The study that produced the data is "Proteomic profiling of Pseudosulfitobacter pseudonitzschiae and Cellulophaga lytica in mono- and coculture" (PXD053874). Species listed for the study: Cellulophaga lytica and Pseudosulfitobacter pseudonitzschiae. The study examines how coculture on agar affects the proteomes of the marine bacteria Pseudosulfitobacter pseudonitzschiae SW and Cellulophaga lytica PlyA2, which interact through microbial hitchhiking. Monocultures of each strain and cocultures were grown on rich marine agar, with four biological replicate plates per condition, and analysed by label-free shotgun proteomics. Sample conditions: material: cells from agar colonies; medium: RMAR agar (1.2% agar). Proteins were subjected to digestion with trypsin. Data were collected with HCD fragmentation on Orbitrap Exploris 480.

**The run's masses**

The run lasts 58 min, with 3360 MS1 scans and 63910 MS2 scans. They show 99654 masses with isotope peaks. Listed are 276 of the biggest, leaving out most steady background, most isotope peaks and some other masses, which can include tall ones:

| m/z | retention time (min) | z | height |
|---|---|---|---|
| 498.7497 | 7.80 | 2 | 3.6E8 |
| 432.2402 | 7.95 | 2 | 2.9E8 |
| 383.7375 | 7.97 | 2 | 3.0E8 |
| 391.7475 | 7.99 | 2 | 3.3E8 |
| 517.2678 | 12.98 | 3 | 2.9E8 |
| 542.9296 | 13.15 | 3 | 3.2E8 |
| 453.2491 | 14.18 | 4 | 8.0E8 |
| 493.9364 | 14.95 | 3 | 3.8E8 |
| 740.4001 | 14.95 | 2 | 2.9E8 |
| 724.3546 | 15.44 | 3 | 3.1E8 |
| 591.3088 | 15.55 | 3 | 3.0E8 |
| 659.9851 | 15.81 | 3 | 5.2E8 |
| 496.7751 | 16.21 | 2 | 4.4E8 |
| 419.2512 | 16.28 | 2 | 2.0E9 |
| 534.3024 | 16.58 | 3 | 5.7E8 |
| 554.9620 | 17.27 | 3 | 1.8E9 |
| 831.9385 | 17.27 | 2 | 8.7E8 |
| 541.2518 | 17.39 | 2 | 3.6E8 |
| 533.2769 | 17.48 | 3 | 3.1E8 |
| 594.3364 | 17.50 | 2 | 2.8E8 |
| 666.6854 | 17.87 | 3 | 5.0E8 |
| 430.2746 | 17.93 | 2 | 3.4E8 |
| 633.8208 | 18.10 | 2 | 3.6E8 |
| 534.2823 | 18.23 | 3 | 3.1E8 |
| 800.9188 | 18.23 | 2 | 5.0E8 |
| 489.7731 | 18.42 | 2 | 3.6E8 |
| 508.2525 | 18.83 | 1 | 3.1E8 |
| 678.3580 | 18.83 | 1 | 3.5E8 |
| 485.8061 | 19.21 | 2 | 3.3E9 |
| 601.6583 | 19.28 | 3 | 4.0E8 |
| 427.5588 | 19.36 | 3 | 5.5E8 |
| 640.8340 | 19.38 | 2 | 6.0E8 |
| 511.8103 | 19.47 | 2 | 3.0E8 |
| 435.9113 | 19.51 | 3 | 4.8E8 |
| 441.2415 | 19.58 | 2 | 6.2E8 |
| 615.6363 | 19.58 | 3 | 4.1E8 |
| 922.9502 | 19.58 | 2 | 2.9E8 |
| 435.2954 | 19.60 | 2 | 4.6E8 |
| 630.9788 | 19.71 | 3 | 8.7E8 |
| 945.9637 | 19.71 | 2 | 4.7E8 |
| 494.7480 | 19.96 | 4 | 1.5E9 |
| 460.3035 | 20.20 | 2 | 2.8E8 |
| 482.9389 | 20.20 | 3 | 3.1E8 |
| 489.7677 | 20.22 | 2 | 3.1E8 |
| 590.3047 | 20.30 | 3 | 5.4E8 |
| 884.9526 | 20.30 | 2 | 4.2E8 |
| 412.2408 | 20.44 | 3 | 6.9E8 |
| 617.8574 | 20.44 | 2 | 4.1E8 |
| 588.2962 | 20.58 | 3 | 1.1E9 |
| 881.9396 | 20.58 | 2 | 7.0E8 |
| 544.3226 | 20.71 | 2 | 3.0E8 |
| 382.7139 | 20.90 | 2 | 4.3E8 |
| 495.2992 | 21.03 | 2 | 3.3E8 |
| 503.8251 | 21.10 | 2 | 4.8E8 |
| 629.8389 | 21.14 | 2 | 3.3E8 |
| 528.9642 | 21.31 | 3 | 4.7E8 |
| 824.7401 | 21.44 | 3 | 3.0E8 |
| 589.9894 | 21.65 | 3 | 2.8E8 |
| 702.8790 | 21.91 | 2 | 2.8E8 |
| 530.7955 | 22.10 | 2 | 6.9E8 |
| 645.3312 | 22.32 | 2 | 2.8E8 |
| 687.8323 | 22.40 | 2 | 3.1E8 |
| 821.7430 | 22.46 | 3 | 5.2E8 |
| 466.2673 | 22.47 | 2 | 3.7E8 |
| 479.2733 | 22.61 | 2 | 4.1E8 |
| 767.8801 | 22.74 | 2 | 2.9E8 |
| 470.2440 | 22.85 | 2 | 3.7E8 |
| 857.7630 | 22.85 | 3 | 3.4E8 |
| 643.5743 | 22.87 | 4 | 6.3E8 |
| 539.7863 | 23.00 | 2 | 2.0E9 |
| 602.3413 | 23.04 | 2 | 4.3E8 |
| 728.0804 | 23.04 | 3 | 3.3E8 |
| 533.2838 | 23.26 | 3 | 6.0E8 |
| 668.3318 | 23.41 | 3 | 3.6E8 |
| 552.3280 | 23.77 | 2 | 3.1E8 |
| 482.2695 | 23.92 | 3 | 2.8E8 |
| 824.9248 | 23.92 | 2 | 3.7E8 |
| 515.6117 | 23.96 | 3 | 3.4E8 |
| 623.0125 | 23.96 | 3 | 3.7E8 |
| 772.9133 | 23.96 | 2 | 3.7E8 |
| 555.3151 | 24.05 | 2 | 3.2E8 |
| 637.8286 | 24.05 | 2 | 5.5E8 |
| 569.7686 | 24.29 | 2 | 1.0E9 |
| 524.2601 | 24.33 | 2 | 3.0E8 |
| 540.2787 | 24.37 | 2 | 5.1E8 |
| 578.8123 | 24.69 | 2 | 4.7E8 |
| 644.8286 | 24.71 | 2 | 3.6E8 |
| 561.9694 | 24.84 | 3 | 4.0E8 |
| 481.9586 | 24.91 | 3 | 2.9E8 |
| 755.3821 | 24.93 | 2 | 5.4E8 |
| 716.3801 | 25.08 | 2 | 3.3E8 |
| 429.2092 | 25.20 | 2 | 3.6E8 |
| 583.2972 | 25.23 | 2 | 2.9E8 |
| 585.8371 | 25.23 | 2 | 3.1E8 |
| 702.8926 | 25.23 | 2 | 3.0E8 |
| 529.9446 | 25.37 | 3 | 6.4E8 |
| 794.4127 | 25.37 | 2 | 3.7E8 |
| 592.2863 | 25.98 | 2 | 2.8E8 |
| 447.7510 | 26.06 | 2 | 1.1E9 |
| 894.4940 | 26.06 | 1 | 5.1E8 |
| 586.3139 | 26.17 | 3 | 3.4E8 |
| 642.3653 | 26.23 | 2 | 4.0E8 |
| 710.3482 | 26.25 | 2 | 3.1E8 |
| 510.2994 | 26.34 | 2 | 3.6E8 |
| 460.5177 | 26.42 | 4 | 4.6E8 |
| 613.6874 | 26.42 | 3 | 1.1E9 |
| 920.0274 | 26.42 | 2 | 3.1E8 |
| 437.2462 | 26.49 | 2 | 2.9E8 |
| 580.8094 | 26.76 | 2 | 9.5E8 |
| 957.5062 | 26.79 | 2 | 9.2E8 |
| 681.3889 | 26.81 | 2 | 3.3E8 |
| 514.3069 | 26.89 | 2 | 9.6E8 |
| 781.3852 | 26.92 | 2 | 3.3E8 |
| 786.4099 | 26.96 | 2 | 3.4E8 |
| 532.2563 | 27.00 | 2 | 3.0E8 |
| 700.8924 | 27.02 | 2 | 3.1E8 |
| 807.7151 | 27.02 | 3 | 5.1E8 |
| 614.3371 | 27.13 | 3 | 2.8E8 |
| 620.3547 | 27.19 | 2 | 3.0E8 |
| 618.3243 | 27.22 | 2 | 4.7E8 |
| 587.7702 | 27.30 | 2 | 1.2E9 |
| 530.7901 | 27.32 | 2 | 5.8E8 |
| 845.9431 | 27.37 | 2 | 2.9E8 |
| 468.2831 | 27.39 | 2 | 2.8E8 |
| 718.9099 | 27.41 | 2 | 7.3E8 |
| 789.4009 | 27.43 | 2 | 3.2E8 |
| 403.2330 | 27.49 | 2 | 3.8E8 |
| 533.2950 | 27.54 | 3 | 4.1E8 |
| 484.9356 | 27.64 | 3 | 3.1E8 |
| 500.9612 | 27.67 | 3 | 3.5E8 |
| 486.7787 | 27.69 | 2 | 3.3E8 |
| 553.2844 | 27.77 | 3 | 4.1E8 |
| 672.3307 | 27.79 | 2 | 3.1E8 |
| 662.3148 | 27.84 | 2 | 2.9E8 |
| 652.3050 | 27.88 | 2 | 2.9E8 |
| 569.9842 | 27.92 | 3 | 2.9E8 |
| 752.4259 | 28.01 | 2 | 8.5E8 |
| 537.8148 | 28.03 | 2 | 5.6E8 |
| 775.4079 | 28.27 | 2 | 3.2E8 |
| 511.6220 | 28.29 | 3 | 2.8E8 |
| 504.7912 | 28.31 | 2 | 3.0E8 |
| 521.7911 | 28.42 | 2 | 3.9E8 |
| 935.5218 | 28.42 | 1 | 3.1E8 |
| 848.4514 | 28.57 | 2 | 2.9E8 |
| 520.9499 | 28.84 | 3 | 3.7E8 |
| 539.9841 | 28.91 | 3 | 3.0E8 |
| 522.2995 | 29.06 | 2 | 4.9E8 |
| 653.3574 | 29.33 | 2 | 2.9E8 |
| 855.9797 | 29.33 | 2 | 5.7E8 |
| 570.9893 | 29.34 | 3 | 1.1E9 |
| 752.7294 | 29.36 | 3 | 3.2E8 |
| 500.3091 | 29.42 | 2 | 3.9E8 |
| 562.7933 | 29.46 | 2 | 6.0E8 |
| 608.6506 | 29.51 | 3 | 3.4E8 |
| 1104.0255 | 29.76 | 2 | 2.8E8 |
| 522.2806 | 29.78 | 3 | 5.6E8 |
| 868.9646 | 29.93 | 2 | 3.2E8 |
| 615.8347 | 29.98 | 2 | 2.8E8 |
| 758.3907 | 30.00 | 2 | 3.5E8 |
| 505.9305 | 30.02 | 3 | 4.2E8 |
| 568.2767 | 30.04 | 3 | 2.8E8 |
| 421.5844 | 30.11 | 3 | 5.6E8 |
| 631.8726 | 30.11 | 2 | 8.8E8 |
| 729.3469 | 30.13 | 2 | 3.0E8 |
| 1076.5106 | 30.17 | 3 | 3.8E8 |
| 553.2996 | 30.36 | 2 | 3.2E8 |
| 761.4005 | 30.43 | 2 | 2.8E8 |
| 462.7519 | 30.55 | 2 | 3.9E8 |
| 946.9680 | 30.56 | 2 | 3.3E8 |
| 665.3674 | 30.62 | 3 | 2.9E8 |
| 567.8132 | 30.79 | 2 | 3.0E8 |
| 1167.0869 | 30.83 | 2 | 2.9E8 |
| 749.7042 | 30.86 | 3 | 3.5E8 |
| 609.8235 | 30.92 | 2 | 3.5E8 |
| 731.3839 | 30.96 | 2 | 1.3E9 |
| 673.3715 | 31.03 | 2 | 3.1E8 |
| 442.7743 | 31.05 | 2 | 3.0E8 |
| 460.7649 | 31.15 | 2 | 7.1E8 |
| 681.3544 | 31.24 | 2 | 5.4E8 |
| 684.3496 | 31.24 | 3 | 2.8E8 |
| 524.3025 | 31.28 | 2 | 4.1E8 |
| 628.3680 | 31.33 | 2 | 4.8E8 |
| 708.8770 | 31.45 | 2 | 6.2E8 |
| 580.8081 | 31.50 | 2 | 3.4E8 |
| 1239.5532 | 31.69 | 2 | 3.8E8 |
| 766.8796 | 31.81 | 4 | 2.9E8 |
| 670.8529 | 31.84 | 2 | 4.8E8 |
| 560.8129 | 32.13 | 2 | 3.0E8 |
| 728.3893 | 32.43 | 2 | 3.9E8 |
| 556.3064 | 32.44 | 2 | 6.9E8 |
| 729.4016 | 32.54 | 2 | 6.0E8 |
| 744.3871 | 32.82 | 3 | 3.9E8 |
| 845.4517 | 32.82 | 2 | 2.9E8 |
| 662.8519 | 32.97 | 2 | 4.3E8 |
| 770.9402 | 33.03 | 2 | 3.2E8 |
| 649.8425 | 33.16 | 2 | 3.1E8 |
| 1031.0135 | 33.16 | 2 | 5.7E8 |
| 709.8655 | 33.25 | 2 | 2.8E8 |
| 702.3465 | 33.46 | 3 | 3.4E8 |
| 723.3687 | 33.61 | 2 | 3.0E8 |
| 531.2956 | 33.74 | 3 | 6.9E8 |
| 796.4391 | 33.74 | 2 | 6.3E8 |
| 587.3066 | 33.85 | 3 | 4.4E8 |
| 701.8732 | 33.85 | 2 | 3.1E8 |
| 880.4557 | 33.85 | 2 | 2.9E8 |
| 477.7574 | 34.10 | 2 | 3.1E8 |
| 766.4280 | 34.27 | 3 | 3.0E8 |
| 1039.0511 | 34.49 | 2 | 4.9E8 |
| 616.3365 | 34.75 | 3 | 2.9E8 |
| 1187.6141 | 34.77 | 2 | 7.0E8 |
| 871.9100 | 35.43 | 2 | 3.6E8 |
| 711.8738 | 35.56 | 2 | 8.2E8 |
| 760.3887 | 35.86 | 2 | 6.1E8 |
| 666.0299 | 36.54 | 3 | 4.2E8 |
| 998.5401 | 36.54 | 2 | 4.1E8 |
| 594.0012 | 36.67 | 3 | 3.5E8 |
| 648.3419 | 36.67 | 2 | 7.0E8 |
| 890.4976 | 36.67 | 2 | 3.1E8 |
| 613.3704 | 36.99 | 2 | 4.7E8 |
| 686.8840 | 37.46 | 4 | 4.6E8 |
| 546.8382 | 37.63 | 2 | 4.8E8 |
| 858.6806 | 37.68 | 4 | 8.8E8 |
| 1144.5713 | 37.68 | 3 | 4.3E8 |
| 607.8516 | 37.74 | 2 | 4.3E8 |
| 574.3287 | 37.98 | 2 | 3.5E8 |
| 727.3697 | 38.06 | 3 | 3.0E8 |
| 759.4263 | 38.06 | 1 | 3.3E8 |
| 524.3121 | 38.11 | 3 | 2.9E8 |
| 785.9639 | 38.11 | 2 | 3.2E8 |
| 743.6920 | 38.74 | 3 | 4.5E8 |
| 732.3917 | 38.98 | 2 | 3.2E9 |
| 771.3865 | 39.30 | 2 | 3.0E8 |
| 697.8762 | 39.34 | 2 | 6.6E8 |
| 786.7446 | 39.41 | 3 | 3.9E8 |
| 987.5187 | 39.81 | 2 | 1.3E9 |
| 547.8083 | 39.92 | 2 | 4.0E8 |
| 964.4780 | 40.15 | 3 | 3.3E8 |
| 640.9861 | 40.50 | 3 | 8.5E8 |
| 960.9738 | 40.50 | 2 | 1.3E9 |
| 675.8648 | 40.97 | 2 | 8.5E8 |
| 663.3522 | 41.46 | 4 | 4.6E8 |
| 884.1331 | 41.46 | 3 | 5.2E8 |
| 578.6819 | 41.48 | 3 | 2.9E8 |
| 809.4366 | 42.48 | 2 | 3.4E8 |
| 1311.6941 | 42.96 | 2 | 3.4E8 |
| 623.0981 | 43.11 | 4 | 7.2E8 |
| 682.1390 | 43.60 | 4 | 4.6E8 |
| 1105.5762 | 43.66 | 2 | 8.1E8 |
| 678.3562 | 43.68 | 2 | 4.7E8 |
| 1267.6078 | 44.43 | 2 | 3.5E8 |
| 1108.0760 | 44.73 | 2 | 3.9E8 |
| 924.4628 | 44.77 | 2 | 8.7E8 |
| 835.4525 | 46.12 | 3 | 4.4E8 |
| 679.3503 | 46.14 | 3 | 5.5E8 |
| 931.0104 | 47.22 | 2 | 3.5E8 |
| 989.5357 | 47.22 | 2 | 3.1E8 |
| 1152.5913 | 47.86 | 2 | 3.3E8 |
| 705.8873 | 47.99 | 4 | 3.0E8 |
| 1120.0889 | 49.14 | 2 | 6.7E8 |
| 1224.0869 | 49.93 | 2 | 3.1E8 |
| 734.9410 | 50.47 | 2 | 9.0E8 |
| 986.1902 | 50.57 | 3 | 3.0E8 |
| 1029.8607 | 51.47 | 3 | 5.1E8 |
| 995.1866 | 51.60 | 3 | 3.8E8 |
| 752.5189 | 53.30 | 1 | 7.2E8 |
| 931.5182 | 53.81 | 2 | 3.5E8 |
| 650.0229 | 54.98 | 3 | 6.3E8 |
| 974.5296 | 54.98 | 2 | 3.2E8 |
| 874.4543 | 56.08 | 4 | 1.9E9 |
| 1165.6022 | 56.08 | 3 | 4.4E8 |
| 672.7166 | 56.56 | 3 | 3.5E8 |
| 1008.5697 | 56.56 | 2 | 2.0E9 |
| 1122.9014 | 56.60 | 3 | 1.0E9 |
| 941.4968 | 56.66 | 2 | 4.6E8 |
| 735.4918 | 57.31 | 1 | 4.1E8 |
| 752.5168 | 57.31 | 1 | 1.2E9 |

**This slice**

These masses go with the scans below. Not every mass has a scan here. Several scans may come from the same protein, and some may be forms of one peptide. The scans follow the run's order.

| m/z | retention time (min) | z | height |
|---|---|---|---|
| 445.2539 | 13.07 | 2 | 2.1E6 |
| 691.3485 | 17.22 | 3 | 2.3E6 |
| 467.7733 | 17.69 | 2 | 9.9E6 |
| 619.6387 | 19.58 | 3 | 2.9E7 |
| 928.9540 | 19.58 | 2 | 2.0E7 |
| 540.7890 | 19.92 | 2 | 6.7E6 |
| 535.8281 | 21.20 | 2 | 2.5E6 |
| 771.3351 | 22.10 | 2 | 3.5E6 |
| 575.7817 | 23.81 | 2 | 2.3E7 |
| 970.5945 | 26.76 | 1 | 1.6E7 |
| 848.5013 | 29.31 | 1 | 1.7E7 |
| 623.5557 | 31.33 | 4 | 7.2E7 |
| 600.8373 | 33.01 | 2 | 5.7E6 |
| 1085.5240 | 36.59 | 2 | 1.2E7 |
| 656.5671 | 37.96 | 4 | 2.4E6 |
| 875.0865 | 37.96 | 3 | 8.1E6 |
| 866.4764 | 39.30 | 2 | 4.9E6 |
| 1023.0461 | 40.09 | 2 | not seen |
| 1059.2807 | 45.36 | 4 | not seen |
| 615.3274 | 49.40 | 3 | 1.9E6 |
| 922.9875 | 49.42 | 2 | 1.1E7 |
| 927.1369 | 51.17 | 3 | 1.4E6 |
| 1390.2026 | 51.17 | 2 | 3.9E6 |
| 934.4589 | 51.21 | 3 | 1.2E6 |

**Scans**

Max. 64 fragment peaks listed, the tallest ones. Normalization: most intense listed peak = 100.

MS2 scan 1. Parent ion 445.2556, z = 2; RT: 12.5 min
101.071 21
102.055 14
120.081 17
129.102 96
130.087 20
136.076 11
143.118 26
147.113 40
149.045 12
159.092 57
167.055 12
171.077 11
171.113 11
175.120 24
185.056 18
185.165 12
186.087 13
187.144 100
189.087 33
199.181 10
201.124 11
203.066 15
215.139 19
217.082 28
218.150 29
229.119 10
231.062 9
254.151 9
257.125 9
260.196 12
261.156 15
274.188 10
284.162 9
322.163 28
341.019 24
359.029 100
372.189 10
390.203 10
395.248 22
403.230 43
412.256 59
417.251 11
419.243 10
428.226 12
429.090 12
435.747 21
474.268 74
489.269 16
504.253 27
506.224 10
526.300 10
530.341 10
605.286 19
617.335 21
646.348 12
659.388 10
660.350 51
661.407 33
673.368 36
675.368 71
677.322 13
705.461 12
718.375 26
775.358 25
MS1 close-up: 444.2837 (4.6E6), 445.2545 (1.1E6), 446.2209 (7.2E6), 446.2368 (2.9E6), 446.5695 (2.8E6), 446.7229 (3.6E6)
Fragment assignments: 102.06: imm. E, 129.10: y1-H2O, 130.09: y1-NH3, 147.11: y1, 187.14: a2, 215.14: b2, 261.16: y2, 284.16: b3-H2O, 372.19: y3-H2O, 390.20: y3, 489.27: y4, 675.37: y6
Sequence: TISVVENK
Certainty: 0.99
Protein: OmpA/MotB domain protein (Celly_2225, F0RFS0)

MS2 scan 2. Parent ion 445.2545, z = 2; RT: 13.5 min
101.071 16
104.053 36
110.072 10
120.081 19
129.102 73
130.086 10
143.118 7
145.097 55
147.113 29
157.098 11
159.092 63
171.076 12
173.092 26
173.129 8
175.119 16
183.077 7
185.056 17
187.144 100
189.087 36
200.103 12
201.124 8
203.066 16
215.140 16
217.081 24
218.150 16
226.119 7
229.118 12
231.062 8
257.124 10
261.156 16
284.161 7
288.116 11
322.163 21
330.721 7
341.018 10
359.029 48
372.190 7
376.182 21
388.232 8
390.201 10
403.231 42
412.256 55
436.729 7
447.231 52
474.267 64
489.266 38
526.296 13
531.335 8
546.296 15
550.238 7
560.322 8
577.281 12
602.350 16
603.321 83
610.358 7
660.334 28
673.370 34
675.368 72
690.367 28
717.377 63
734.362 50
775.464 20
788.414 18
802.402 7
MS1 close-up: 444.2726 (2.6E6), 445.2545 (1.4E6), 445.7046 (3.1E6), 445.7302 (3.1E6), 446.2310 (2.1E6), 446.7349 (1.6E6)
The same precursor as scan 1. Recurring here: scan 1's b2, y1, y2, y3, y4 and y6.
Fragment assignments: 129.10: y1-H2O, 130.09: y1-NH3, 147.11: y1, 187.14: a2, 215.14: b2, 261.16: y2, 284.16: b3-H2O, 372.19: y3-H2O, 390.20: y3, 489.27: y4, 675.37: y6
Sequence: TISVVENK
Certainty: 0.99
Protein: OmpA/MotB domain protein (Celly_2225, F0RFS0)

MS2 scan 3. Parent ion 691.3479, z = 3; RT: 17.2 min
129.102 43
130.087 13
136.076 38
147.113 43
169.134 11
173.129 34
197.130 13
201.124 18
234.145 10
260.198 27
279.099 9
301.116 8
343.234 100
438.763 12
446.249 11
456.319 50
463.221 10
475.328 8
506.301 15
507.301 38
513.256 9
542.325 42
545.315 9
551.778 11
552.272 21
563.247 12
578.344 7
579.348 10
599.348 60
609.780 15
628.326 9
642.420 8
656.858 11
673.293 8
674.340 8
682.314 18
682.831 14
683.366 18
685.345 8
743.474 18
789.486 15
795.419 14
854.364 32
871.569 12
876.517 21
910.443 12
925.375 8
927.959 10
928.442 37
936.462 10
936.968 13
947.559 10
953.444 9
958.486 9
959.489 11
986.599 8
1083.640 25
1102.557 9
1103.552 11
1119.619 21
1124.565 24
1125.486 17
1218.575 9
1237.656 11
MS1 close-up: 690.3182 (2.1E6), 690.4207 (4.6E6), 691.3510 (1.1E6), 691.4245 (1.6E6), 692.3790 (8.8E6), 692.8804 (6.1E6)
Fragment assignments: 129.10: y1-H2O, 130.09: y1-NH3, 147.11: y1, 173.13: a2, 201.12: b2, 234.15: y2, 438.76: y8²⁺, 475.33: y4, 563.25: b11²⁺, 685.35: p-H2O³⁺, 789.49: y7, 854.36: b8, 876.52: y8, 927.96: y18-NH3²⁺, 936.46: y18²⁺, 936.97: y18²⁺+i, 947.56: y9, 953.44: b9, 1119.62: y11, 1125.49: b11
Sequence: SIEGHTDNVGDASSNLKLSK
Certainty: 0.90
Protein: OmpA/MotB domain protein (Celly_2225, F0RFS0)

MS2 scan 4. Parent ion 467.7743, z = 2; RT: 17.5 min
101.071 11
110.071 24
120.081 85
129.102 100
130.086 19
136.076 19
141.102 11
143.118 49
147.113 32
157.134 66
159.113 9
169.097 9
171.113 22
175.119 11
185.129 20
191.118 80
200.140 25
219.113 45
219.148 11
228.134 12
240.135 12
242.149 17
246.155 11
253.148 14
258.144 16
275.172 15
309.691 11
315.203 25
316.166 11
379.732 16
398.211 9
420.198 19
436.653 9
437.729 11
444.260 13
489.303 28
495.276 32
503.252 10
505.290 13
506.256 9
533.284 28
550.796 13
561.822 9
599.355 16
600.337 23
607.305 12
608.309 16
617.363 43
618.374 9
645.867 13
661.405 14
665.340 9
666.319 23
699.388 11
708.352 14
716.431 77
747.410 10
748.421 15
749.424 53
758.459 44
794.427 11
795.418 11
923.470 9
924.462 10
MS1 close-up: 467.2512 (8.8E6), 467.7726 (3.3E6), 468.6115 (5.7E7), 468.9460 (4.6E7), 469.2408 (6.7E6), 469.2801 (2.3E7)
Fragment assignments: 101.07: imm. Q, 120.08: imm. F, 129.10: y1-H2O, 130.09: y1-NH3, 147.11: y1, 191.12: a2, 219.11: b2, 258.14: y2-NH3, 275.17: y2, 489.30: y4, 599.36: y5-H2O, 600.34: y5-NH3, 617.36: y5, 716.43: y6
Sequence: AFVQTIQK
Certainty: 0.99
Protein: OmpA/MotB domain protein (Celly_2225, F0RFS0)
Probable co-eluting peptide: IPAHNIPAFKPAK [z=3] - 315.20: y3, 533.28: b5, 661.41: y6, 758.46: y7

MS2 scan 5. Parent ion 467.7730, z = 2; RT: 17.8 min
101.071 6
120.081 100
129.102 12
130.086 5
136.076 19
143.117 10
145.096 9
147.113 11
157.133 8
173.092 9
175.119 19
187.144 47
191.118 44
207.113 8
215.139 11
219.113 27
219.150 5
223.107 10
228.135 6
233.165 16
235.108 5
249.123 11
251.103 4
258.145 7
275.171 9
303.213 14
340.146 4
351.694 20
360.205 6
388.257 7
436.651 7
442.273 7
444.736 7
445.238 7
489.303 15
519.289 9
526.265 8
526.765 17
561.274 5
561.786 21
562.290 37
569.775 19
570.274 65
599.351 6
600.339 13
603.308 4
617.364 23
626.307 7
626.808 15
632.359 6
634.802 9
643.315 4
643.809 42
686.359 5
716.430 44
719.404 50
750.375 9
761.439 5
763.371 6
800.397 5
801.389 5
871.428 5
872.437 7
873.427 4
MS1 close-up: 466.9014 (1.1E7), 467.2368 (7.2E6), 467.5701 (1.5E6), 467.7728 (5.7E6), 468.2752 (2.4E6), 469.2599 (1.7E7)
Same precursor as scan 4 and at about the same time. Recurring here: scan 4's b2, y1, y2, y4, y5 and y6.
Fragment assignments: 101.07: imm. Q, 120.08: imm. F, 129.10: y1-H2O, 130.09: y1-NH3, 147.11: y1, 191.12: a2, 219.11: b2, 258.15: y2-NH3, 275.17: y2, 388.26: y3, 489.30: y4, 599.35: y5-H2O, 600.34: y5-NH3, 617.36: y5, 716.43: y6
Sequence: AFVQTIQK
Certainty: 0.99
Protein: OmpA/MotB domain protein (Celly_2225, F0RFS0)

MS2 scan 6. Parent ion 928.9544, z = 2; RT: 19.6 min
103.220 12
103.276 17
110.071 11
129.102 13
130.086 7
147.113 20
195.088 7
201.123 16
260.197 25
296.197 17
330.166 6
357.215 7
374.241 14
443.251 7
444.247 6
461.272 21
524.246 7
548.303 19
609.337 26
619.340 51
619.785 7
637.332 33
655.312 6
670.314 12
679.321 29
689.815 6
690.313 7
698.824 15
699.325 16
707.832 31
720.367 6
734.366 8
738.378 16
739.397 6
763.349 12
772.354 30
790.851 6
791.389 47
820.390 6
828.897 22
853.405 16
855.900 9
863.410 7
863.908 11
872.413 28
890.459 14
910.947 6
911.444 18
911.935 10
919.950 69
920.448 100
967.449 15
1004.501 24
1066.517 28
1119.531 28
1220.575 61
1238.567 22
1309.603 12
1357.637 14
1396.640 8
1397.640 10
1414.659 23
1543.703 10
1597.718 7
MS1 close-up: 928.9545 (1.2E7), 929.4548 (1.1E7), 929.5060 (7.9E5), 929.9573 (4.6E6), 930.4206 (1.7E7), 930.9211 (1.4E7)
Fragment assignments: 110.07: imm. H, 129.10: y1-H2O, 130.09: y1-NH3, 147.11: y1, 195.09: internal-GH, 201.12: b2, 260.20: y2, 296.20: b3-H2O, 330.17: internal-SIE, 357.22: y3-NH3, 374.24: y3, 443.25: b4, 444.25: y4-NH3, 461.27: y4, 548.30: y5, 609.34: a6, 619.34: y6, 619.79: b12²⁺, 637.33: b6, 670.31: y13-H2O²⁺, 679.32: y13²⁺, 689.82: b14-H2O²⁺, 690.31: b14-NH3²⁺, 698.82: b14²⁺, 699.33: y14-NH3²⁺, 707.83: y14²⁺, 720.37: b7-H2O, 734.37: y7, 738.38: b7, 763.35: y15-H2O²⁺, 772.35: y15²⁺, 790.85: b16-NH3²⁺, 791.39: y8, 820.39: y16-NH3²⁺, 828.90: y16²⁺, 853.41: b8, 855.90: b17²⁺, 863.41: y17-H2O²⁺, 863.91: y17-H2O²⁺+i, 872.41: y17²⁺, 890.46: y9, 919.95: p-H2O²⁺, 920.45: p-NH3²⁺, 967.45: b9, 1004.50: y10, 1066.52: b10, 1119.53: y11, 1220.58: y12, 1238.57: b12, 1309.60: b13, 1357.64: y13, 1396.64: b14, 1397.64: y14-NH3, 1414.66: y14, 1543.70: y15, 1597.72: b16
Sequence: ISIEGHTDNVGDASSNLK
Certainty: 0.99
Protein: OmpA/MotB domain protein (Celly_2225, F0RFS0)

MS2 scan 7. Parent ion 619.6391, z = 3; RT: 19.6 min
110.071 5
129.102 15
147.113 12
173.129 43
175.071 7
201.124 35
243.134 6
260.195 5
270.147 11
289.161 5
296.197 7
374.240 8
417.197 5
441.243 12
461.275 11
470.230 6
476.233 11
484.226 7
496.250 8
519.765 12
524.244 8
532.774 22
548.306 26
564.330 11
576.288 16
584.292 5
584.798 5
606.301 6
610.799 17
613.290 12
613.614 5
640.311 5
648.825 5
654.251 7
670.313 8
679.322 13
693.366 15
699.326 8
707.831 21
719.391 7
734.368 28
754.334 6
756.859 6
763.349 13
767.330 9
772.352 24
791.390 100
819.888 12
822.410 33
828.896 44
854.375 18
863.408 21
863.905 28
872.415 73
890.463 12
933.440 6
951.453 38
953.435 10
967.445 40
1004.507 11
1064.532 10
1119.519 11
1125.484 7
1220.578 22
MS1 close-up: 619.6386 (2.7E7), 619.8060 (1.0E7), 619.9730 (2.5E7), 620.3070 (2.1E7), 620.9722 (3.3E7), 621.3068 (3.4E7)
Same neutral mass as scan 6, in a different charge state and at about the same time. Recurring here: that scan's y10, y11, y12, y13²⁺, y14²⁺, y15²⁺, y16²⁺ and y17²⁺.
Fragment assignments: 110.07: imm. H, 129.10: y1-H2O, 147.11: y1, 173.13: a2, 201.12: b2, 243.13: internal-IE, 260.20: y2, 296.20: b3-H2O, 374.24: y3, 461.28: y4, 484.23: b9²⁺, 548.31: y5, 610.80: y12²⁺, 670.31: y13-H2O²⁺, 679.32: y13²⁺, 699.33: y14-NH3²⁺, 707.83: y14²⁺, 734.37: y7, 763.35: y15-H2O²⁺, 772.35: y15²⁺, 791.39: y8, 819.89: y16-H2O²⁺, 828.90: y16²⁺, 863.41: y17-H2O²⁺, 863.91: y17-NH3²⁺, 872.42: y17²⁺, 890.46: y9, 967.45: b9, 1004.51: y10, 1119.52: y11, 1220.58: y12
Sequence: ISIEGHTDNVGDASSNLK
Certainty: 0.99
Protein: OmpA/MotB domain protein (Celly_2225, F0RFS0)
Probable co-eluting peptide: SSLEEEFKNR [z=2] - 175.07: b2, 289.16: y2, 417.20: b4, 564.33: y4, 693.37: y5, 822.41: y6, 951.45: y7, 1064.53: y8

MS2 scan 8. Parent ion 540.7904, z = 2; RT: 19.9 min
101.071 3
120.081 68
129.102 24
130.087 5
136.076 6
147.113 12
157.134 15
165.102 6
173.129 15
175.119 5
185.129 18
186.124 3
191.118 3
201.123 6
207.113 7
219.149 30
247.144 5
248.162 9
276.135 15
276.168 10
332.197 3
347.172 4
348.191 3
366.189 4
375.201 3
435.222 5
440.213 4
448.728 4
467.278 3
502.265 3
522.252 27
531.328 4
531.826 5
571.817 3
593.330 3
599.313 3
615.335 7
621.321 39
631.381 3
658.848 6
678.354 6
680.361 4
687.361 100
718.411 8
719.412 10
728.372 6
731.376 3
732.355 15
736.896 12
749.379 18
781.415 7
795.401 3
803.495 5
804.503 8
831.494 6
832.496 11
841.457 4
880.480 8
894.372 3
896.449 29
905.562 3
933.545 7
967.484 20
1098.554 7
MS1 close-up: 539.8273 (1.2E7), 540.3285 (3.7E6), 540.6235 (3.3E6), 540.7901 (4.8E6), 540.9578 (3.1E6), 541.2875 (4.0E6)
Fragment assignments: 101.07: imm. Q, 120.08: imm. F, 129.10: y1-H2O, 130.09: y1-NH3, 147.11: y1, 157.13: a2, 185.13: b2, 276.14: internal-FQ, 332.20: b3, 347.17: internal-AFQ, 348.19: y3, 366.19: y7-H2O²⁺, 375.20: internal-FQV, 435.22: y4, 440.21: y8-NH3²⁺, 448.73: y8²⁺, 522.25: y5, 621.32: y6, 731.38: y7-H2O, 732.36: y7-NH3, 749.38: y7, 896.45: y8, 967.48: y9
Sequence: IAFQVSSNSK
Certainty: 0.99
Protein: OmpA/MotB domain protein (Celly_2225, F0RFS0)
Probable co-eluting peptide: SIVTSPSYVK [z=2] - 201.12: b2, 593.33: y5, 680.36: y6, 781.42: y7, 880.48: y8

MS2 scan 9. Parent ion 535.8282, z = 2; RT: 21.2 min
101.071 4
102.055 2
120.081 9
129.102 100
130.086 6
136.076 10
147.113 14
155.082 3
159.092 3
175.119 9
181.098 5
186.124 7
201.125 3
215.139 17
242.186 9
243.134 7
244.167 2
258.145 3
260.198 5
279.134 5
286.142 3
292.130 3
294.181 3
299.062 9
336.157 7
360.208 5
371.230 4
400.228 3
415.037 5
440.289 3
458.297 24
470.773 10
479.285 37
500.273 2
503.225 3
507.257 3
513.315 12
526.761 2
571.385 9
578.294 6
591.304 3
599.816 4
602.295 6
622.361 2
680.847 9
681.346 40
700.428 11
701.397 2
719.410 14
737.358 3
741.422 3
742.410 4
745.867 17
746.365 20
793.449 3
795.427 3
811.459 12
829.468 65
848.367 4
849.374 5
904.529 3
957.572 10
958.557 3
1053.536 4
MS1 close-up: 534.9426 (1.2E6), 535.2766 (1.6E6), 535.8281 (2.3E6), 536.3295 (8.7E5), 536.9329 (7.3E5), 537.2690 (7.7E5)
Fragment assignments: 102.06: imm. E, 129.10: y1-H2O, 130.09: y1-NH3, 147.11: y1, 242.19: b2, 260.20: y2, 371.23: b3, 440.29: y4-H2O, 458.30: y4, 470.77: y8-NH3²⁺, 479.29: y8²⁺, 500.27: b4, 571.39: y5, 700.43: y6, 793.45: b7-H2O, 811.46: b7, 829.47: y7, 957.57: y8
Sequence: IKEELPTLK
Certainty: 0.99
Protein: Uncharacterized protein (Celly_1120, F0RFK0)

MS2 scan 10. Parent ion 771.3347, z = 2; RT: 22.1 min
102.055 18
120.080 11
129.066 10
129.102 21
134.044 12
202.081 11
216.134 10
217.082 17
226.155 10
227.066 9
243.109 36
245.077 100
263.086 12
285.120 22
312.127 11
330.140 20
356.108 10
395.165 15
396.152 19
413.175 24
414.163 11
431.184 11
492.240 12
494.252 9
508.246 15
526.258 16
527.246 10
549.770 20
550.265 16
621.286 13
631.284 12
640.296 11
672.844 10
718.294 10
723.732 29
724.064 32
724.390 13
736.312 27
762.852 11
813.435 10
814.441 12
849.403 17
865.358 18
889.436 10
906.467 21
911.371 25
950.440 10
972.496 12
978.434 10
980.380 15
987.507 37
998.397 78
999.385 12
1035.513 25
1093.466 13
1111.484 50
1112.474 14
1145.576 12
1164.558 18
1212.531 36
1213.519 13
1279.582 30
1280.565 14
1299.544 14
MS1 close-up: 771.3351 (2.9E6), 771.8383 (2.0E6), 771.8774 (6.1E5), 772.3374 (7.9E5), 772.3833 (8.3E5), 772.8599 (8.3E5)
Fragment assignments: 102.06: imm. E, 120.08: imm. F, 129.07: b2, 134.04: y1, 202.08: internal-NS, 216.13: internal-SK, 243.11: b3, 245.08: y2-H2O, 263.09: y2, 312.13: b4-H2O, 330.14: b4, 413.18: b5-H2O, 414.16: b5-NH3, 431.18: b5, 526.26: b6-H2O, 527.25: b6-NH3, 631.28: b12-H2O²⁺, 640.30: b12²⁺, 889.44: b9-NH3, 906.47: b9, 911.37: y7, 980.38: y8-H2O, 998.40: y8, 1035.51: b10, 1093.47: y9-H2O, 1111.48: y9, 1164.56: b11, 1212.53: y10, 1279.58: b12, 1299.54: y11
Sequence: AGNSTISKFEEDED
Certainty: 0.99
Protein: Agmatinase (Celly_2063, F0REB0)

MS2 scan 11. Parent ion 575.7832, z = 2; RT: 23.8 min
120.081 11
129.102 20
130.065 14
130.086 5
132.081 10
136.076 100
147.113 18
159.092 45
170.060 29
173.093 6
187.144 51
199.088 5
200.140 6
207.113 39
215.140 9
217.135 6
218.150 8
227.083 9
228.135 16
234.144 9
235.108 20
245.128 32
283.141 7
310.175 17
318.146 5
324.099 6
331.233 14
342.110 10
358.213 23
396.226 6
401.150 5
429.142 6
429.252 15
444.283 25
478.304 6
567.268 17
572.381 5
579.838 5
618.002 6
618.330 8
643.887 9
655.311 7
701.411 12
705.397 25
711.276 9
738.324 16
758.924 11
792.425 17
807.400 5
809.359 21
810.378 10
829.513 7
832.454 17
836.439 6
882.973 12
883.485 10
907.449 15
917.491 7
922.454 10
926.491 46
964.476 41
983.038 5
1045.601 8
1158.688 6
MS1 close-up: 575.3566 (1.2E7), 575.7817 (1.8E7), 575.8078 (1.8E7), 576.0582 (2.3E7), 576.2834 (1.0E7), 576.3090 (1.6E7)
Fragment assignments: 129.10: y1-H2O, 130.09: y1-NH3, 136.08: imm. Y, 147.11: y1, 159.09: imm. W, 283.14: internal-PNA, 310.18: y2, 396.23: internal-PNAI, 567.27: p-NH3²⁺, 705.40: y6, 711.28: b7-NH3, 792.43: y7, 907.45: y8, 964.48: y9
Sequence: WGDSPNAIYK
Certainty: 0.99
Protein: OmpA/MotB domain protein (Celly_2225, F0RFS0)

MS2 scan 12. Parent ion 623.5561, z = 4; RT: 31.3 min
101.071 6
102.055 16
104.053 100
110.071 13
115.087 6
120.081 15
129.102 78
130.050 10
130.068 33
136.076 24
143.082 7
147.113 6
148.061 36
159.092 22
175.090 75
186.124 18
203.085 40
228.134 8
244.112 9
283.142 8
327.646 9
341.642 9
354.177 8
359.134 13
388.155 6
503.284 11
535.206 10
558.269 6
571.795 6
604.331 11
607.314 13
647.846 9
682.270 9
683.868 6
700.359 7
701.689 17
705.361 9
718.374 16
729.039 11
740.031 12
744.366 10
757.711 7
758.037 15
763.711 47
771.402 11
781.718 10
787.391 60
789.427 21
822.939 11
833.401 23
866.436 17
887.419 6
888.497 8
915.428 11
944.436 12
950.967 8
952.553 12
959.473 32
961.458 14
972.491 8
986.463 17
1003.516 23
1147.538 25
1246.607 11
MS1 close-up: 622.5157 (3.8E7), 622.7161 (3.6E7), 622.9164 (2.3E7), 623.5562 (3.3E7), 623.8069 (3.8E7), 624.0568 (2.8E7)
Fragment assignments: 102.06: imm. E, 104.05: imm. M, 110.07: imm. H, 120.08: imm. F, 129.10: y1-H2O, 136.08: imm. Y, 147.11: y1, 341.64: b5²⁺, 388.16: b3-H2O, 535.21: b4, 682.27: b5, 952.55: y8
Sequence: HMHEFYGADVVN[Deamidated]HPVSFYVLK as its M+1 isotope
Certainty: 0.20
Lower-ranked matches: HMHEFYGADVVNHPVSFYVLK as its M+2 isotope - 0.10; another sequence or form - 0.70
Protein: OmpA/MotB domain protein (Celly_2225, F0RFS0), if the peptide is right

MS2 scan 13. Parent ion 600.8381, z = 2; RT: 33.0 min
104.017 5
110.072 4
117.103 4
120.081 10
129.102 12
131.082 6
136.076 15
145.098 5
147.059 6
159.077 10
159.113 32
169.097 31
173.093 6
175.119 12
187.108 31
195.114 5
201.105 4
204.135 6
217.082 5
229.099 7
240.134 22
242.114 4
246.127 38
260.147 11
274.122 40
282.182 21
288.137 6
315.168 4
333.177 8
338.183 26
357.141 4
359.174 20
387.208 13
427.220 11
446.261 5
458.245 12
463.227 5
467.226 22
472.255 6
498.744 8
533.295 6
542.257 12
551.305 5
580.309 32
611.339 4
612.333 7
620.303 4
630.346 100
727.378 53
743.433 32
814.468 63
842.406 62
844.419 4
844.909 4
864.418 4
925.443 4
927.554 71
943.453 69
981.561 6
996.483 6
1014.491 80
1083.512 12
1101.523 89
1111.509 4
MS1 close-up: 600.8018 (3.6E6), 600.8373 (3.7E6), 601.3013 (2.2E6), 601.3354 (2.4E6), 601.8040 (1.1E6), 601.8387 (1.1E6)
Fragment assignments: none made
Sequence: unknown

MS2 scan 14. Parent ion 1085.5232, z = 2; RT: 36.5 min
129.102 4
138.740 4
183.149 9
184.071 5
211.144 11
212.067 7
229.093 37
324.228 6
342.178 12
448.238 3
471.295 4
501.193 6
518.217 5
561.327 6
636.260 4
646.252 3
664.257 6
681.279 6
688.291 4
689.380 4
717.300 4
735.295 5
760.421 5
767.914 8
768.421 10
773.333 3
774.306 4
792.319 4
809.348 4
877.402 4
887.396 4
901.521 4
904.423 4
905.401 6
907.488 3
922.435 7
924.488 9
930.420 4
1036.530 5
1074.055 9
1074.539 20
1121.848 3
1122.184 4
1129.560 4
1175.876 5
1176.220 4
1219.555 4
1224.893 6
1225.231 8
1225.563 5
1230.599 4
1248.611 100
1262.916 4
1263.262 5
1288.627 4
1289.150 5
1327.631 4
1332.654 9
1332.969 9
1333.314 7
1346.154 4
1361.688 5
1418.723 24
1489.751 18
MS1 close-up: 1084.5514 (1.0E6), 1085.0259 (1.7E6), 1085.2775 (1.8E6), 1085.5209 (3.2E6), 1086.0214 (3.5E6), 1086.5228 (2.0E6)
Fragment assignments: 129.10: y1-H2O, 183.15: internal-IP-CO, 211.14: internal-IP, 229.09: internal-NN, 448.24: y4, 501.19: b5-NH3, 518.22: b5, 561.33: y5, 664.26: b6-NH3, 681.28: b6, 688.29: internal-PDEFAQ, 689.38: y6, 735.30: b7-NH3, 760.42: y7, 792.32: b8-NH3, 809.35: b8, 904.42: b9-H2O, 905.40: b9-NH3, 907.49: y8, 922.44: b9, 1036.53: y9, 1230.60: y11-H2O, 1248.61: y11, 1361.69: y12, 1418.72: y13, 1489.75: y14
Sequence: STTNNYAGIPDEFAQLETAK
Certainty: 0.99
Protein: Agmatinase (Celly_2063, F0REB0)

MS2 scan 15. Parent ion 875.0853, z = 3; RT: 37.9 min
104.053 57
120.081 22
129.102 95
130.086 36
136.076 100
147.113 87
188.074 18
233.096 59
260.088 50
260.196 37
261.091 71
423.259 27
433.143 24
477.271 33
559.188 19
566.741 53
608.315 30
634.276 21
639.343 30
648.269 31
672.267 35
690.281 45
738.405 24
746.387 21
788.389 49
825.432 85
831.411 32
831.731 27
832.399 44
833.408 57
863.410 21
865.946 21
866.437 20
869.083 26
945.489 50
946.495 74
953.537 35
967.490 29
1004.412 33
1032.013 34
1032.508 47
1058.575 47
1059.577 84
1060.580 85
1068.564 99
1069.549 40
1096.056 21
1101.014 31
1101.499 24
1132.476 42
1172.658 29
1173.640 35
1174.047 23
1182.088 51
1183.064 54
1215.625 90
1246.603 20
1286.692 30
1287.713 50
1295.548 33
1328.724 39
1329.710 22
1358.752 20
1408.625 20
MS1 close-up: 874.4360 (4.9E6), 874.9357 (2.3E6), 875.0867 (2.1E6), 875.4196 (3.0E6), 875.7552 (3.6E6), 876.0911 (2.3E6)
Fragment assignments: 104.05: imm. M, 120.08: imm. F, 129.10: y1-H2O, 130.09: y1-NH3, 136.08: imm. Y, 147.11: y1, 233.10: a2, 260.20: y2, 261.09: b2, 423.26: y3, 433.14: b4, 477.27: y8²⁺, 566.74: b9²⁺, 608.32: y10²⁺, 639.34: y5, 648.27: b10²⁺, 672.27: b6-H2O, 690.28: b6, 738.41: y6, 746.39: y12²⁺, 788.39: y19³⁺, 825.43: y7, 831.41: y20³⁺, 865.95: y14-NH3²⁺, 869.08: p-H2O³⁺, 953.54: y8, 967.49: y15²⁺, 1004.41: b8, 1032.01: y16²⁺, 1032.51: y16²⁺+i, 1068.56: y9, 1096.06: y17²⁺, 1101.01: b18²⁺, 1132.48: b9, 1182.09: y19²⁺, 1215.63: y10, 1246.60: y20²⁺, 1295.55: b10, 1328.72: y11, 1408.63: b11
Sequence: MEGDKEWQQYLFDKSVSEYLK
Certainty: 0.99
Protein: OmpA/MotB domain protein (Celly_2225, F0RFS0)

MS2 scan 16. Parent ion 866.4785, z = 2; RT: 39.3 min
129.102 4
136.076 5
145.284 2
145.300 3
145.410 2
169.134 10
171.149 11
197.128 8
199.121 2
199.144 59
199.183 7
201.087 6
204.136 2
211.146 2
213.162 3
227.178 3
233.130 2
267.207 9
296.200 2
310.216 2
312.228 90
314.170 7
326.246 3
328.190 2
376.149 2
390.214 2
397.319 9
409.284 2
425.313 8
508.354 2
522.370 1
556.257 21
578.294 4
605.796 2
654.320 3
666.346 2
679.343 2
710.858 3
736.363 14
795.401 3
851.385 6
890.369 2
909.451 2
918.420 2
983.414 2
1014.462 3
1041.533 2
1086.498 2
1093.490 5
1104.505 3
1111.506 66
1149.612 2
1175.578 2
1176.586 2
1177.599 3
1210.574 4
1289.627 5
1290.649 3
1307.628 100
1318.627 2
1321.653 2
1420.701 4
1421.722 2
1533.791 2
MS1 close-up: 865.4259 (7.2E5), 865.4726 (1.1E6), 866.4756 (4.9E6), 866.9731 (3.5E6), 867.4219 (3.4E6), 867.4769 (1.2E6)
Fragment assignments: 129.10: y1-H2O, 136.08: imm. Y, 169.13: internal-PV-CO, 171.15: a2, 197.13: internal-PV, 199.14: b2, 204.14: y2, 211.15: internal-IP, 213.16: internal-VL, 227.18: internal-LI, 312.23: b3, 326.25: internal-VLI, 376.15: internal-PYD, 390.21: y3, 397.32: a4, 425.31: b4, 522.37: b5, 556.26: y10²⁺, 578.29: y5, 605.80: y11²⁺, 654.32: y12²⁺, 679.34: y6, 710.86: y13²⁺, 736.36: y7, 851.39: y8, 1014.46: y9, 1093.49: y10-H2O, 1111.51: y10, 1210.57: y11, 1289.63: y12-H2O, 1307.63: y12, 1420.70: y13, 1533.79: y14
Sequence: VVLIPVPYDGTSTWGK
Certainty: 0.90
Protein: Agmatinase (Celly_2063, F0REB0)

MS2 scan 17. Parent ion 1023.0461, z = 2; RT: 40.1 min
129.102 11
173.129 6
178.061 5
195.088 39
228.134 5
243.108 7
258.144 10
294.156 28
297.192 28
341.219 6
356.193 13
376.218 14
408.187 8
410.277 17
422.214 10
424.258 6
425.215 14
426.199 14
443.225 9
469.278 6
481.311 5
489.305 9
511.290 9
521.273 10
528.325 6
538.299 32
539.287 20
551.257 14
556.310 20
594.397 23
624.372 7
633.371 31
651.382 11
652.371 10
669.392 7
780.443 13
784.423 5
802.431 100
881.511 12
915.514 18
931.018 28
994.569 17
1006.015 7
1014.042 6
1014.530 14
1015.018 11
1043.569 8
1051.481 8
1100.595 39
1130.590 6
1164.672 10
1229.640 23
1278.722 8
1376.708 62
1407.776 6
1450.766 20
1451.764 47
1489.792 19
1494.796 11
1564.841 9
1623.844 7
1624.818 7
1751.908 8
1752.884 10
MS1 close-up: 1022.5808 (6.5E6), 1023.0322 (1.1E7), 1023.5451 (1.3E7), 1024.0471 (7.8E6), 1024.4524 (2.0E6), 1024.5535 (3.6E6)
Fragment assignments: 129.10: y1-H2O, 173.13: a2, 228.13: internal-NL, 243.11: internal-GAN, 258.14: b3, 341.22: internal-NLI, 356.19: internal-IGAN, 376.22: y3, 425.22: b5-H2O, 426.20: b5-NH3, 443.23: b5, 489.31: y4, 538.30: b6-H2O, 539.29: b6-NH3, 556.31: b6, 651.38: b7-H2O, 652.37: b7-NH3, 669.39: b7, 784.42: y7-H2O, 802.43: y7, 915.51: y8, 1014.04: p-H2O²⁺, 1014.53: p-NH3²⁺, 1043.57: y9, 1100.60: y10, 1130.59: b11, 1229.64: y11, 1376.71: y12, 1489.79: y13
Sequence: SIGANLIFEGQIPSELTQK
Certainty: 0.90
Protein: OmpA/MotB domain protein (Celly_2225, F0RFS0)

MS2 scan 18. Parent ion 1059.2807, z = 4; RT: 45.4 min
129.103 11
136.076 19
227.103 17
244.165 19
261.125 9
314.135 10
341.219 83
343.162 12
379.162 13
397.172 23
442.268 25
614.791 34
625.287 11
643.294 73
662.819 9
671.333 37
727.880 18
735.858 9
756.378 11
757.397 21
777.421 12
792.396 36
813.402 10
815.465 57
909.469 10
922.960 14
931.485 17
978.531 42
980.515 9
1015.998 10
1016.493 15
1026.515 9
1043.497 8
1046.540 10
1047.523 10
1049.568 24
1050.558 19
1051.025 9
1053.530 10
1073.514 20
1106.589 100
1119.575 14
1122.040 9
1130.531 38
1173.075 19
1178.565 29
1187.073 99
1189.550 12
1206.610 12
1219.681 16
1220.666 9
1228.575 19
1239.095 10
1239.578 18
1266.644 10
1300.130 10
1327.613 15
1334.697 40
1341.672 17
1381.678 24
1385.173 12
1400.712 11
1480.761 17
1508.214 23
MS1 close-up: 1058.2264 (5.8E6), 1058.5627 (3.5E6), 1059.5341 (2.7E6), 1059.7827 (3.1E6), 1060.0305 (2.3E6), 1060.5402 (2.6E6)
Fragment assignments: 129.10: y1-H2O, 136.08: imm. Y, 227.10: internal-PE, 244.17: y2, 261.13: internal-YP, 314.14: internal-PES, 341.22: y3, 343.16: b3, 442.27: y4, 643.29: internal-PESTLD, 815.47: y7, 922.96: b16²⁺, 931.49: y17²⁺, 978.53: y8, 1016.00: b17²⁺, 1016.49: b17²⁺+i, 1043.50: b27³⁺, 1049.57: y9, 1073.51: b18²⁺, 1106.59: y10, 1130.53: b19²⁺, 1178.57: b20-NH3²⁺, 1187.07: b20²⁺, 1219.68: y11, 1300.13: b22²⁺, 1327.61: b12, 1334.70: y12, 1381.68: y24-NH3²⁺, 1385.17: b24-H2O²⁺, 1508.21: b26²⁺
Sequence: DVQTDKPDNTNVKEFLWDNIPESTLDIGAYPYITPPK
Certainty: 0.90
Protein: OmpA/MotB domain protein (Celly_2225, F0RFS0)

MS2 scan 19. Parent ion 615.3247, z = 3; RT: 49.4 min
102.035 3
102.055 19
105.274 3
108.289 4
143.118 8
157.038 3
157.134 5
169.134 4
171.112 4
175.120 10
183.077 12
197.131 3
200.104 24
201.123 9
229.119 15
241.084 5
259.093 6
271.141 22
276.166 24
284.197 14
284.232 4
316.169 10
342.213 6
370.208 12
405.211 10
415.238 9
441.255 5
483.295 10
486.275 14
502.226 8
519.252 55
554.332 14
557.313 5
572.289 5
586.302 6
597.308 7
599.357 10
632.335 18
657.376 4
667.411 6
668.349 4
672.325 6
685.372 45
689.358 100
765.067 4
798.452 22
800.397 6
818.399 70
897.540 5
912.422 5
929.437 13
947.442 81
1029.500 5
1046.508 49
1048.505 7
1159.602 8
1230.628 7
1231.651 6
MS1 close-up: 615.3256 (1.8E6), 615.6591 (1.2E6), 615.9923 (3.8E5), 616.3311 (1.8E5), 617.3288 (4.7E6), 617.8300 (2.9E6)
Fragment assignments: 102.06: imm. E, 143.12: internal-AV-CO, 171.11: internal-AV, 175.12: y1, 183.08: b2-NH3, 200.10: b2, 201.12: internal-VE-CO, 229.12: internal-VE, 241.08: internal-EE-H2O, 259.09: internal-EE, 271.14: b3, 276.17: y2, 284.20: internal-AVL, 316.17: internal-LMA, 342.21: a4, 370.21: b4, 405.21: y3, 415.24: internal-AVLM, 483.30: b5, 502.23: y4-NH3, 519.25: y4, 597.31: b6-NH3, 632.34: y5, 657.38: a7, 668.35: b7-NH3, 672.33: y6-NH3, 685.37: b7, 689.36: y6, 798.45: b8, 800.40: y7-H2O, 818.40: y7, 897.54: b9, 929.44: y8-H2O, 947.44: y8, 1029.50: y9-NH3, 1046.51: y9, 1159.60: y10, 1230.63: y11
Sequence: AQAVLMAIVEEGINETR
Certainty: 0.99
Protein: OmpA/MotB domain protein (Celly_2225, F0RFS0)

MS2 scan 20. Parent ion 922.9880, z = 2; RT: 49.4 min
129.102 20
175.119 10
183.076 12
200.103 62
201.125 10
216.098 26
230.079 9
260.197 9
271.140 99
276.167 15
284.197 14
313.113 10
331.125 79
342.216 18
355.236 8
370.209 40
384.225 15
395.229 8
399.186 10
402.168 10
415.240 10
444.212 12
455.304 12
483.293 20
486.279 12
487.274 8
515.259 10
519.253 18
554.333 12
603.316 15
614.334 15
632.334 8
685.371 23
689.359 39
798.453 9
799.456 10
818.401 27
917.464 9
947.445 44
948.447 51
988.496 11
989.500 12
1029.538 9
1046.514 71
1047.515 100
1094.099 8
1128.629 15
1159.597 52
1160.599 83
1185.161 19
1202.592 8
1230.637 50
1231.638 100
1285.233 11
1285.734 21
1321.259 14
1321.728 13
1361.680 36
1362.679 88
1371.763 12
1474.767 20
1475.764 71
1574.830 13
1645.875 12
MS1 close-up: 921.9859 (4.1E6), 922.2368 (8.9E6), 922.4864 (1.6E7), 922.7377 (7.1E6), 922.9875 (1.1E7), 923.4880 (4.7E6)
Fragment assignments: 175.12: y1, 183.08: b2-NH3, 200.10: b2, 271.14: b3, 276.17: y2, 284.20: internal-AVL, 342.22: a4, 370.21: b4, 415.24: internal-AVLM, 483.29: b5, 519.25: y4, 614.33: b6, 632.33: y5, 685.37: b7, 689.36: y6, 798.45: b8, 799.46: b8+i, 818.40: y7, 947.45: y8, 948.45: y8+i, 1046.51: y9, 1047.52: y9+i, 1159.60: y10, 1160.60: y10+i, 1230.64: y11, 1231.64: y11+i, 1361.68: y12, 1362.68: y12+i, 1474.77: y13, 1475.76: y13+i
Sequence: AQAVLMAIVEEGINETR as its M+1 isotope
Certainty: 0.99
Protein: OmpA/MotB domain protein (Celly_2225, F0RFS0)

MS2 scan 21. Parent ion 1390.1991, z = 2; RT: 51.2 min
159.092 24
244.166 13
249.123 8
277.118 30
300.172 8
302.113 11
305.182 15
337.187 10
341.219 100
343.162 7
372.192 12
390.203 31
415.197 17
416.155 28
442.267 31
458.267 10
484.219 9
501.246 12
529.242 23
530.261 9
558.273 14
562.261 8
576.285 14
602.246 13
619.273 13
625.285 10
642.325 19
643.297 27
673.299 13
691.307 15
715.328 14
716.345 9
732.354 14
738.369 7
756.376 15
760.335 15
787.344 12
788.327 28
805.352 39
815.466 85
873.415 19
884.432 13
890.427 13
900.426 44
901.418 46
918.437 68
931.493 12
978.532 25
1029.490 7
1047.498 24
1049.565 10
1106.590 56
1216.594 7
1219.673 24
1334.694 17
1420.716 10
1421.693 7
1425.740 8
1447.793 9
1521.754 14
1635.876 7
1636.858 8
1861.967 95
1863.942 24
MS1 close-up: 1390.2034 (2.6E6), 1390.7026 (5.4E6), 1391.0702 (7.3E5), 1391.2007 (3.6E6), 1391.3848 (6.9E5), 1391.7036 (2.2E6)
Compared with scan 18, the neutral mass is about 1454.71 Da lighter. Shared peaks include scan 18's y4, y7, y8, y9, y10, y11, y12 and y17²⁺.
Fragment assignments: 159.09: imm. W, 244.17: y2, 249.12: a2, 277.12: b2, 300.17: internal-LW, 302.11: internal-WD, 341.22: y3, 343.16: internal-DNI, 372.19: b3-H2O, 390.20: b3, 415.20: internal-LWD, 416.16: internal-WDN, 442.27: y4, 529.24: internal-LWDN, 558.27: b4-H2O, 576.29: b4, 643.30: internal-PESTLD, 673.30: b5-H2O, 691.31: b5, 787.34: b6-H2O, 788.33: b6-NH3, 805.35: b6, 815.47: y7, 900.43: b7-H2O, 901.42: b7-NH3, 918.44: b7, 931.49: y17²⁺, 978.53: y8, 1049.57: y9, 1106.59: y10, 1219.67: y11, 1334.69: y12, 1447.79: y13, 1635.88: y15, 1861.97: y17
Sequence: EFLWDNIPESTLDIGAYPYITPPK
Certainty: 0.99
Protein: OmpA/MotB domain protein (Celly_2225, F0RFS0)

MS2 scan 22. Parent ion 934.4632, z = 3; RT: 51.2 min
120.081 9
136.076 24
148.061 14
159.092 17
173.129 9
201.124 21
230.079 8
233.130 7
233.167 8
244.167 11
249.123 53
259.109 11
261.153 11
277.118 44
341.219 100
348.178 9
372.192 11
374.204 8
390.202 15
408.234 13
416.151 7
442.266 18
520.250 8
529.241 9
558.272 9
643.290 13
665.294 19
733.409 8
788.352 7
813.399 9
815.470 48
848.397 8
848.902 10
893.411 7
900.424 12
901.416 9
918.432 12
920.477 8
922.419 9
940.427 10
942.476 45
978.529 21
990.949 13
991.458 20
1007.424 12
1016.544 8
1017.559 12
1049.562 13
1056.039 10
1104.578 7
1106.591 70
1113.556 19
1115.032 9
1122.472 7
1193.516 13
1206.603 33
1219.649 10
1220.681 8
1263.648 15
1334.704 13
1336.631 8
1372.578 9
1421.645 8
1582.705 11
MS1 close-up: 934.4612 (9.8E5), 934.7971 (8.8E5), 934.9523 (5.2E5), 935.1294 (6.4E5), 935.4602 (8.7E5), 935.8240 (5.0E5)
Against scan 21, this peptide measures about 21.98 Da heavier. The peaks in common include scan 21's y2, y3, y4, y7, y8, y9, y10 and y12. Moved by the same mass, divided by the ion's charge: scan 21's y17²⁺ to 942.48.
Fragment assignments: 120.08: imm. F, 136.08: imm. Y, 159.09: imm. W, 230.08: internal-DN, 244.17: y2, 249.12: a2, 259.11: b2-H2O, 277.12: b2, 341.22: y3, 372.19: b3-H2O, 390.20: b3, 408.23: y7²⁺, 442.27: y4, 529.24: internal-LWDN, 558.27: b4-H2O, 815.47: y7, 900.42: b7-H2O, 901.42: b7-NH3, 918.43: b7, 942.48: y17²⁺, 978.53: y8, 1049.56: y9, 1056.04: y19²⁺, 1106.59: y10, 1113.56: y20²⁺, 1206.60: y21²⁺, 1334.70: y12, 1582.71: b13
Sequence: EFLWDNIPESTLDIGAYPYITPPK + a sodium ion in place of a proton (+21.982 Da) (site open)
Certainty: 0.90
Protein: OmpA/MotB domain protein (Celly_2225, F0RFS0)

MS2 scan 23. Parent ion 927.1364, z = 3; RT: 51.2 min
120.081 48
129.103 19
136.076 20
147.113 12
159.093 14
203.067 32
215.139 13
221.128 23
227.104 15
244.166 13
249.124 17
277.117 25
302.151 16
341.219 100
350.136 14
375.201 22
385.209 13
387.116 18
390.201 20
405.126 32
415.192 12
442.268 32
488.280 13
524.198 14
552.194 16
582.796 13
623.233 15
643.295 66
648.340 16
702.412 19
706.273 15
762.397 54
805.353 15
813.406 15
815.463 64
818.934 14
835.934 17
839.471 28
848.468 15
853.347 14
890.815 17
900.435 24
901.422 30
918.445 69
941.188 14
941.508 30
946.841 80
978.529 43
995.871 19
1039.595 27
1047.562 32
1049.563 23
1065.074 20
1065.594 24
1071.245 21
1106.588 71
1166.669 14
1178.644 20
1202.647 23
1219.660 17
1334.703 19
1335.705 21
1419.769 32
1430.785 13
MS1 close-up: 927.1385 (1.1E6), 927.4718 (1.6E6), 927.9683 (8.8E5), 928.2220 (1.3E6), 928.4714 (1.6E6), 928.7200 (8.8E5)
Same neutral mass as scan 21, at another charge and at about the same time. Shared peaks include that scan's y3, y4, y7, y8, y9, y10, y11 and y12.
Fragment assignments: 120.08: imm. F, 129.10: y1-H2O, 136.08: imm. Y, 147.11: y1, 159.09: imm. W, 215.14: internal-TL, 227.10: internal-PE, 244.17: y2, 249.12: a2, 277.12: b2, 341.22: y3, 390.20: b3, 442.27: y4, 643.30: internal-PESTLD, 805.35: b6, 815.46: y7, 900.44: b7-H2O, 901.42: b7-NH3, 918.45: b7, 978.53: y8, 1049.56: y9, 1106.59: y10, 1202.65: y11-NH3, 1219.66: y11, 1334.70: y12, 1335.71: y12+i
Sequence: EFLWDNIPESTLDIGAYPYITPPK
Certainty: 0.99
Protein: OmpA/MotB domain protein (Celly_2225, F0RFS0)
Probable co-eluting peptide: SDSDFATFPATNVNLHAYTLLDLYISHTLINNK [z=4] - 203.07: b2, 375.20: y3, 405.13: b4, 488.28: y4, 552.19: b5, 623.23: b6, 702.41: y6, 839.47: y7, 1039.60: y9

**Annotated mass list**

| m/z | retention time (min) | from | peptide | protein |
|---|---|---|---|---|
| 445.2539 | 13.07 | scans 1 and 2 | TISVVENK | OmpA/MotB domain protein (F0RFS0) |
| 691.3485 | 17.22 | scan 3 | SIEGHTDNVGDASSNLKLSK | OmpA/MotB domain protein (F0RFS0) |
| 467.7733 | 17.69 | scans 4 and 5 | AFVQTIQK | OmpA/MotB domain protein (F0RFS0) |
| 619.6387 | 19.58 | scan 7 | ISIEGHTDNVGDASSNLK | OmpA/MotB domain protein (F0RFS0) |
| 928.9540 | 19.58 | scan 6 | ISIEGHTDNVGDASSNLK | OmpA/MotB domain protein (F0RFS0) |
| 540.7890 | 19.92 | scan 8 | IAFQVSSNSK | OmpA/MotB domain protein (F0RFS0) |
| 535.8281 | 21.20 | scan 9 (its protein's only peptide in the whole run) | IKEELPTLK | Uncharacterized protein (F0RFK0) (rests on one peptide) |
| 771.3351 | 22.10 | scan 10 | AGNSTISKFEEDED | Agmatinase (F0REB0) |
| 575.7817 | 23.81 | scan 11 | WGDSPNAIYK | OmpA/MotB domain protein (F0RFS0) |
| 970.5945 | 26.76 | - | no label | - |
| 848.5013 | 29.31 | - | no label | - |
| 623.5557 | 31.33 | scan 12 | HMHEFYGADVVN[Deamidated]HPVSFYVLK as its M+1 isotope (only a guess) | OmpA/MotB domain protein (F0RFS0), if the peptide is right |
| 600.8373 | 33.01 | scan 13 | no label | - |
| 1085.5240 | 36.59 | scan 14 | STTNNYAGIPDEFAQLETAK | Agmatinase (F0REB0) |
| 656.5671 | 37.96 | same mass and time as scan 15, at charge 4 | MEGDKEWQQYLFDKSVSEYLK | OmpA/MotB domain protein (F0RFS0) |
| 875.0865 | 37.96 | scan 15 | MEGDKEWQQYLFDKSVSEYLK | OmpA/MotB domain protein (F0RFS0) |
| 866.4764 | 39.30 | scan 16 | VVLIPVPYDGTSTWGK | Agmatinase (F0REB0) |
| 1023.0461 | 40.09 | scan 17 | SIGANLIFEGQIPSELTQK | OmpA/MotB domain protein (F0RFS0) |
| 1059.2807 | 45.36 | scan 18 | DVQTDKPDNTNVKEFLWDNIPESTLDIGAYPYITPPK | OmpA/MotB domain protein (F0RFS0) |
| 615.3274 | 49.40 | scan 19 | AQAVLMAIVEEGINETR | OmpA/MotB domain protein (F0RFS0) |
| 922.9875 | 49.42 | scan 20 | AQAVLMAIVEEGINETR as its M+1 isotope | OmpA/MotB domain protein (F0RFS0) |
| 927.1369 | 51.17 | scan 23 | EFLWDNIPESTLDIGAYPYITPPK | OmpA/MotB domain protein (F0RFS0) |
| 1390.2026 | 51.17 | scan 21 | EFLWDNIPESTLDIGAYPYITPPK | OmpA/MotB domain protein (F0RFS0) |
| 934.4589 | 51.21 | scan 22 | EFLWDNIPESTLDIGAYPYITPPK and a sodium ion in place of a proton (+21.982 Da), position not fixed by the fragments | OmpA/MotB domain protein (F0RFS0) |

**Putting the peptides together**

- Scans 1, 2, 3, 4, 5, 6, 7, 8, 11, 15, 17, 18, 19, 20, 21, 22 and 23: 11 peptides of OmpA/MotB domain protein (Celly_2225, F0RFS0). These scans cover residues 44-80, 119-168, 195-220, 272-292 and 295-311 of its 343 residues. Scan 12 may belong here too.
- Scans 10, 14 and 16: 3 peptides of Agmatinase (Celly_2063, F0REB0). These scans cover residues 2-37 and 301-314 of its 314 residues.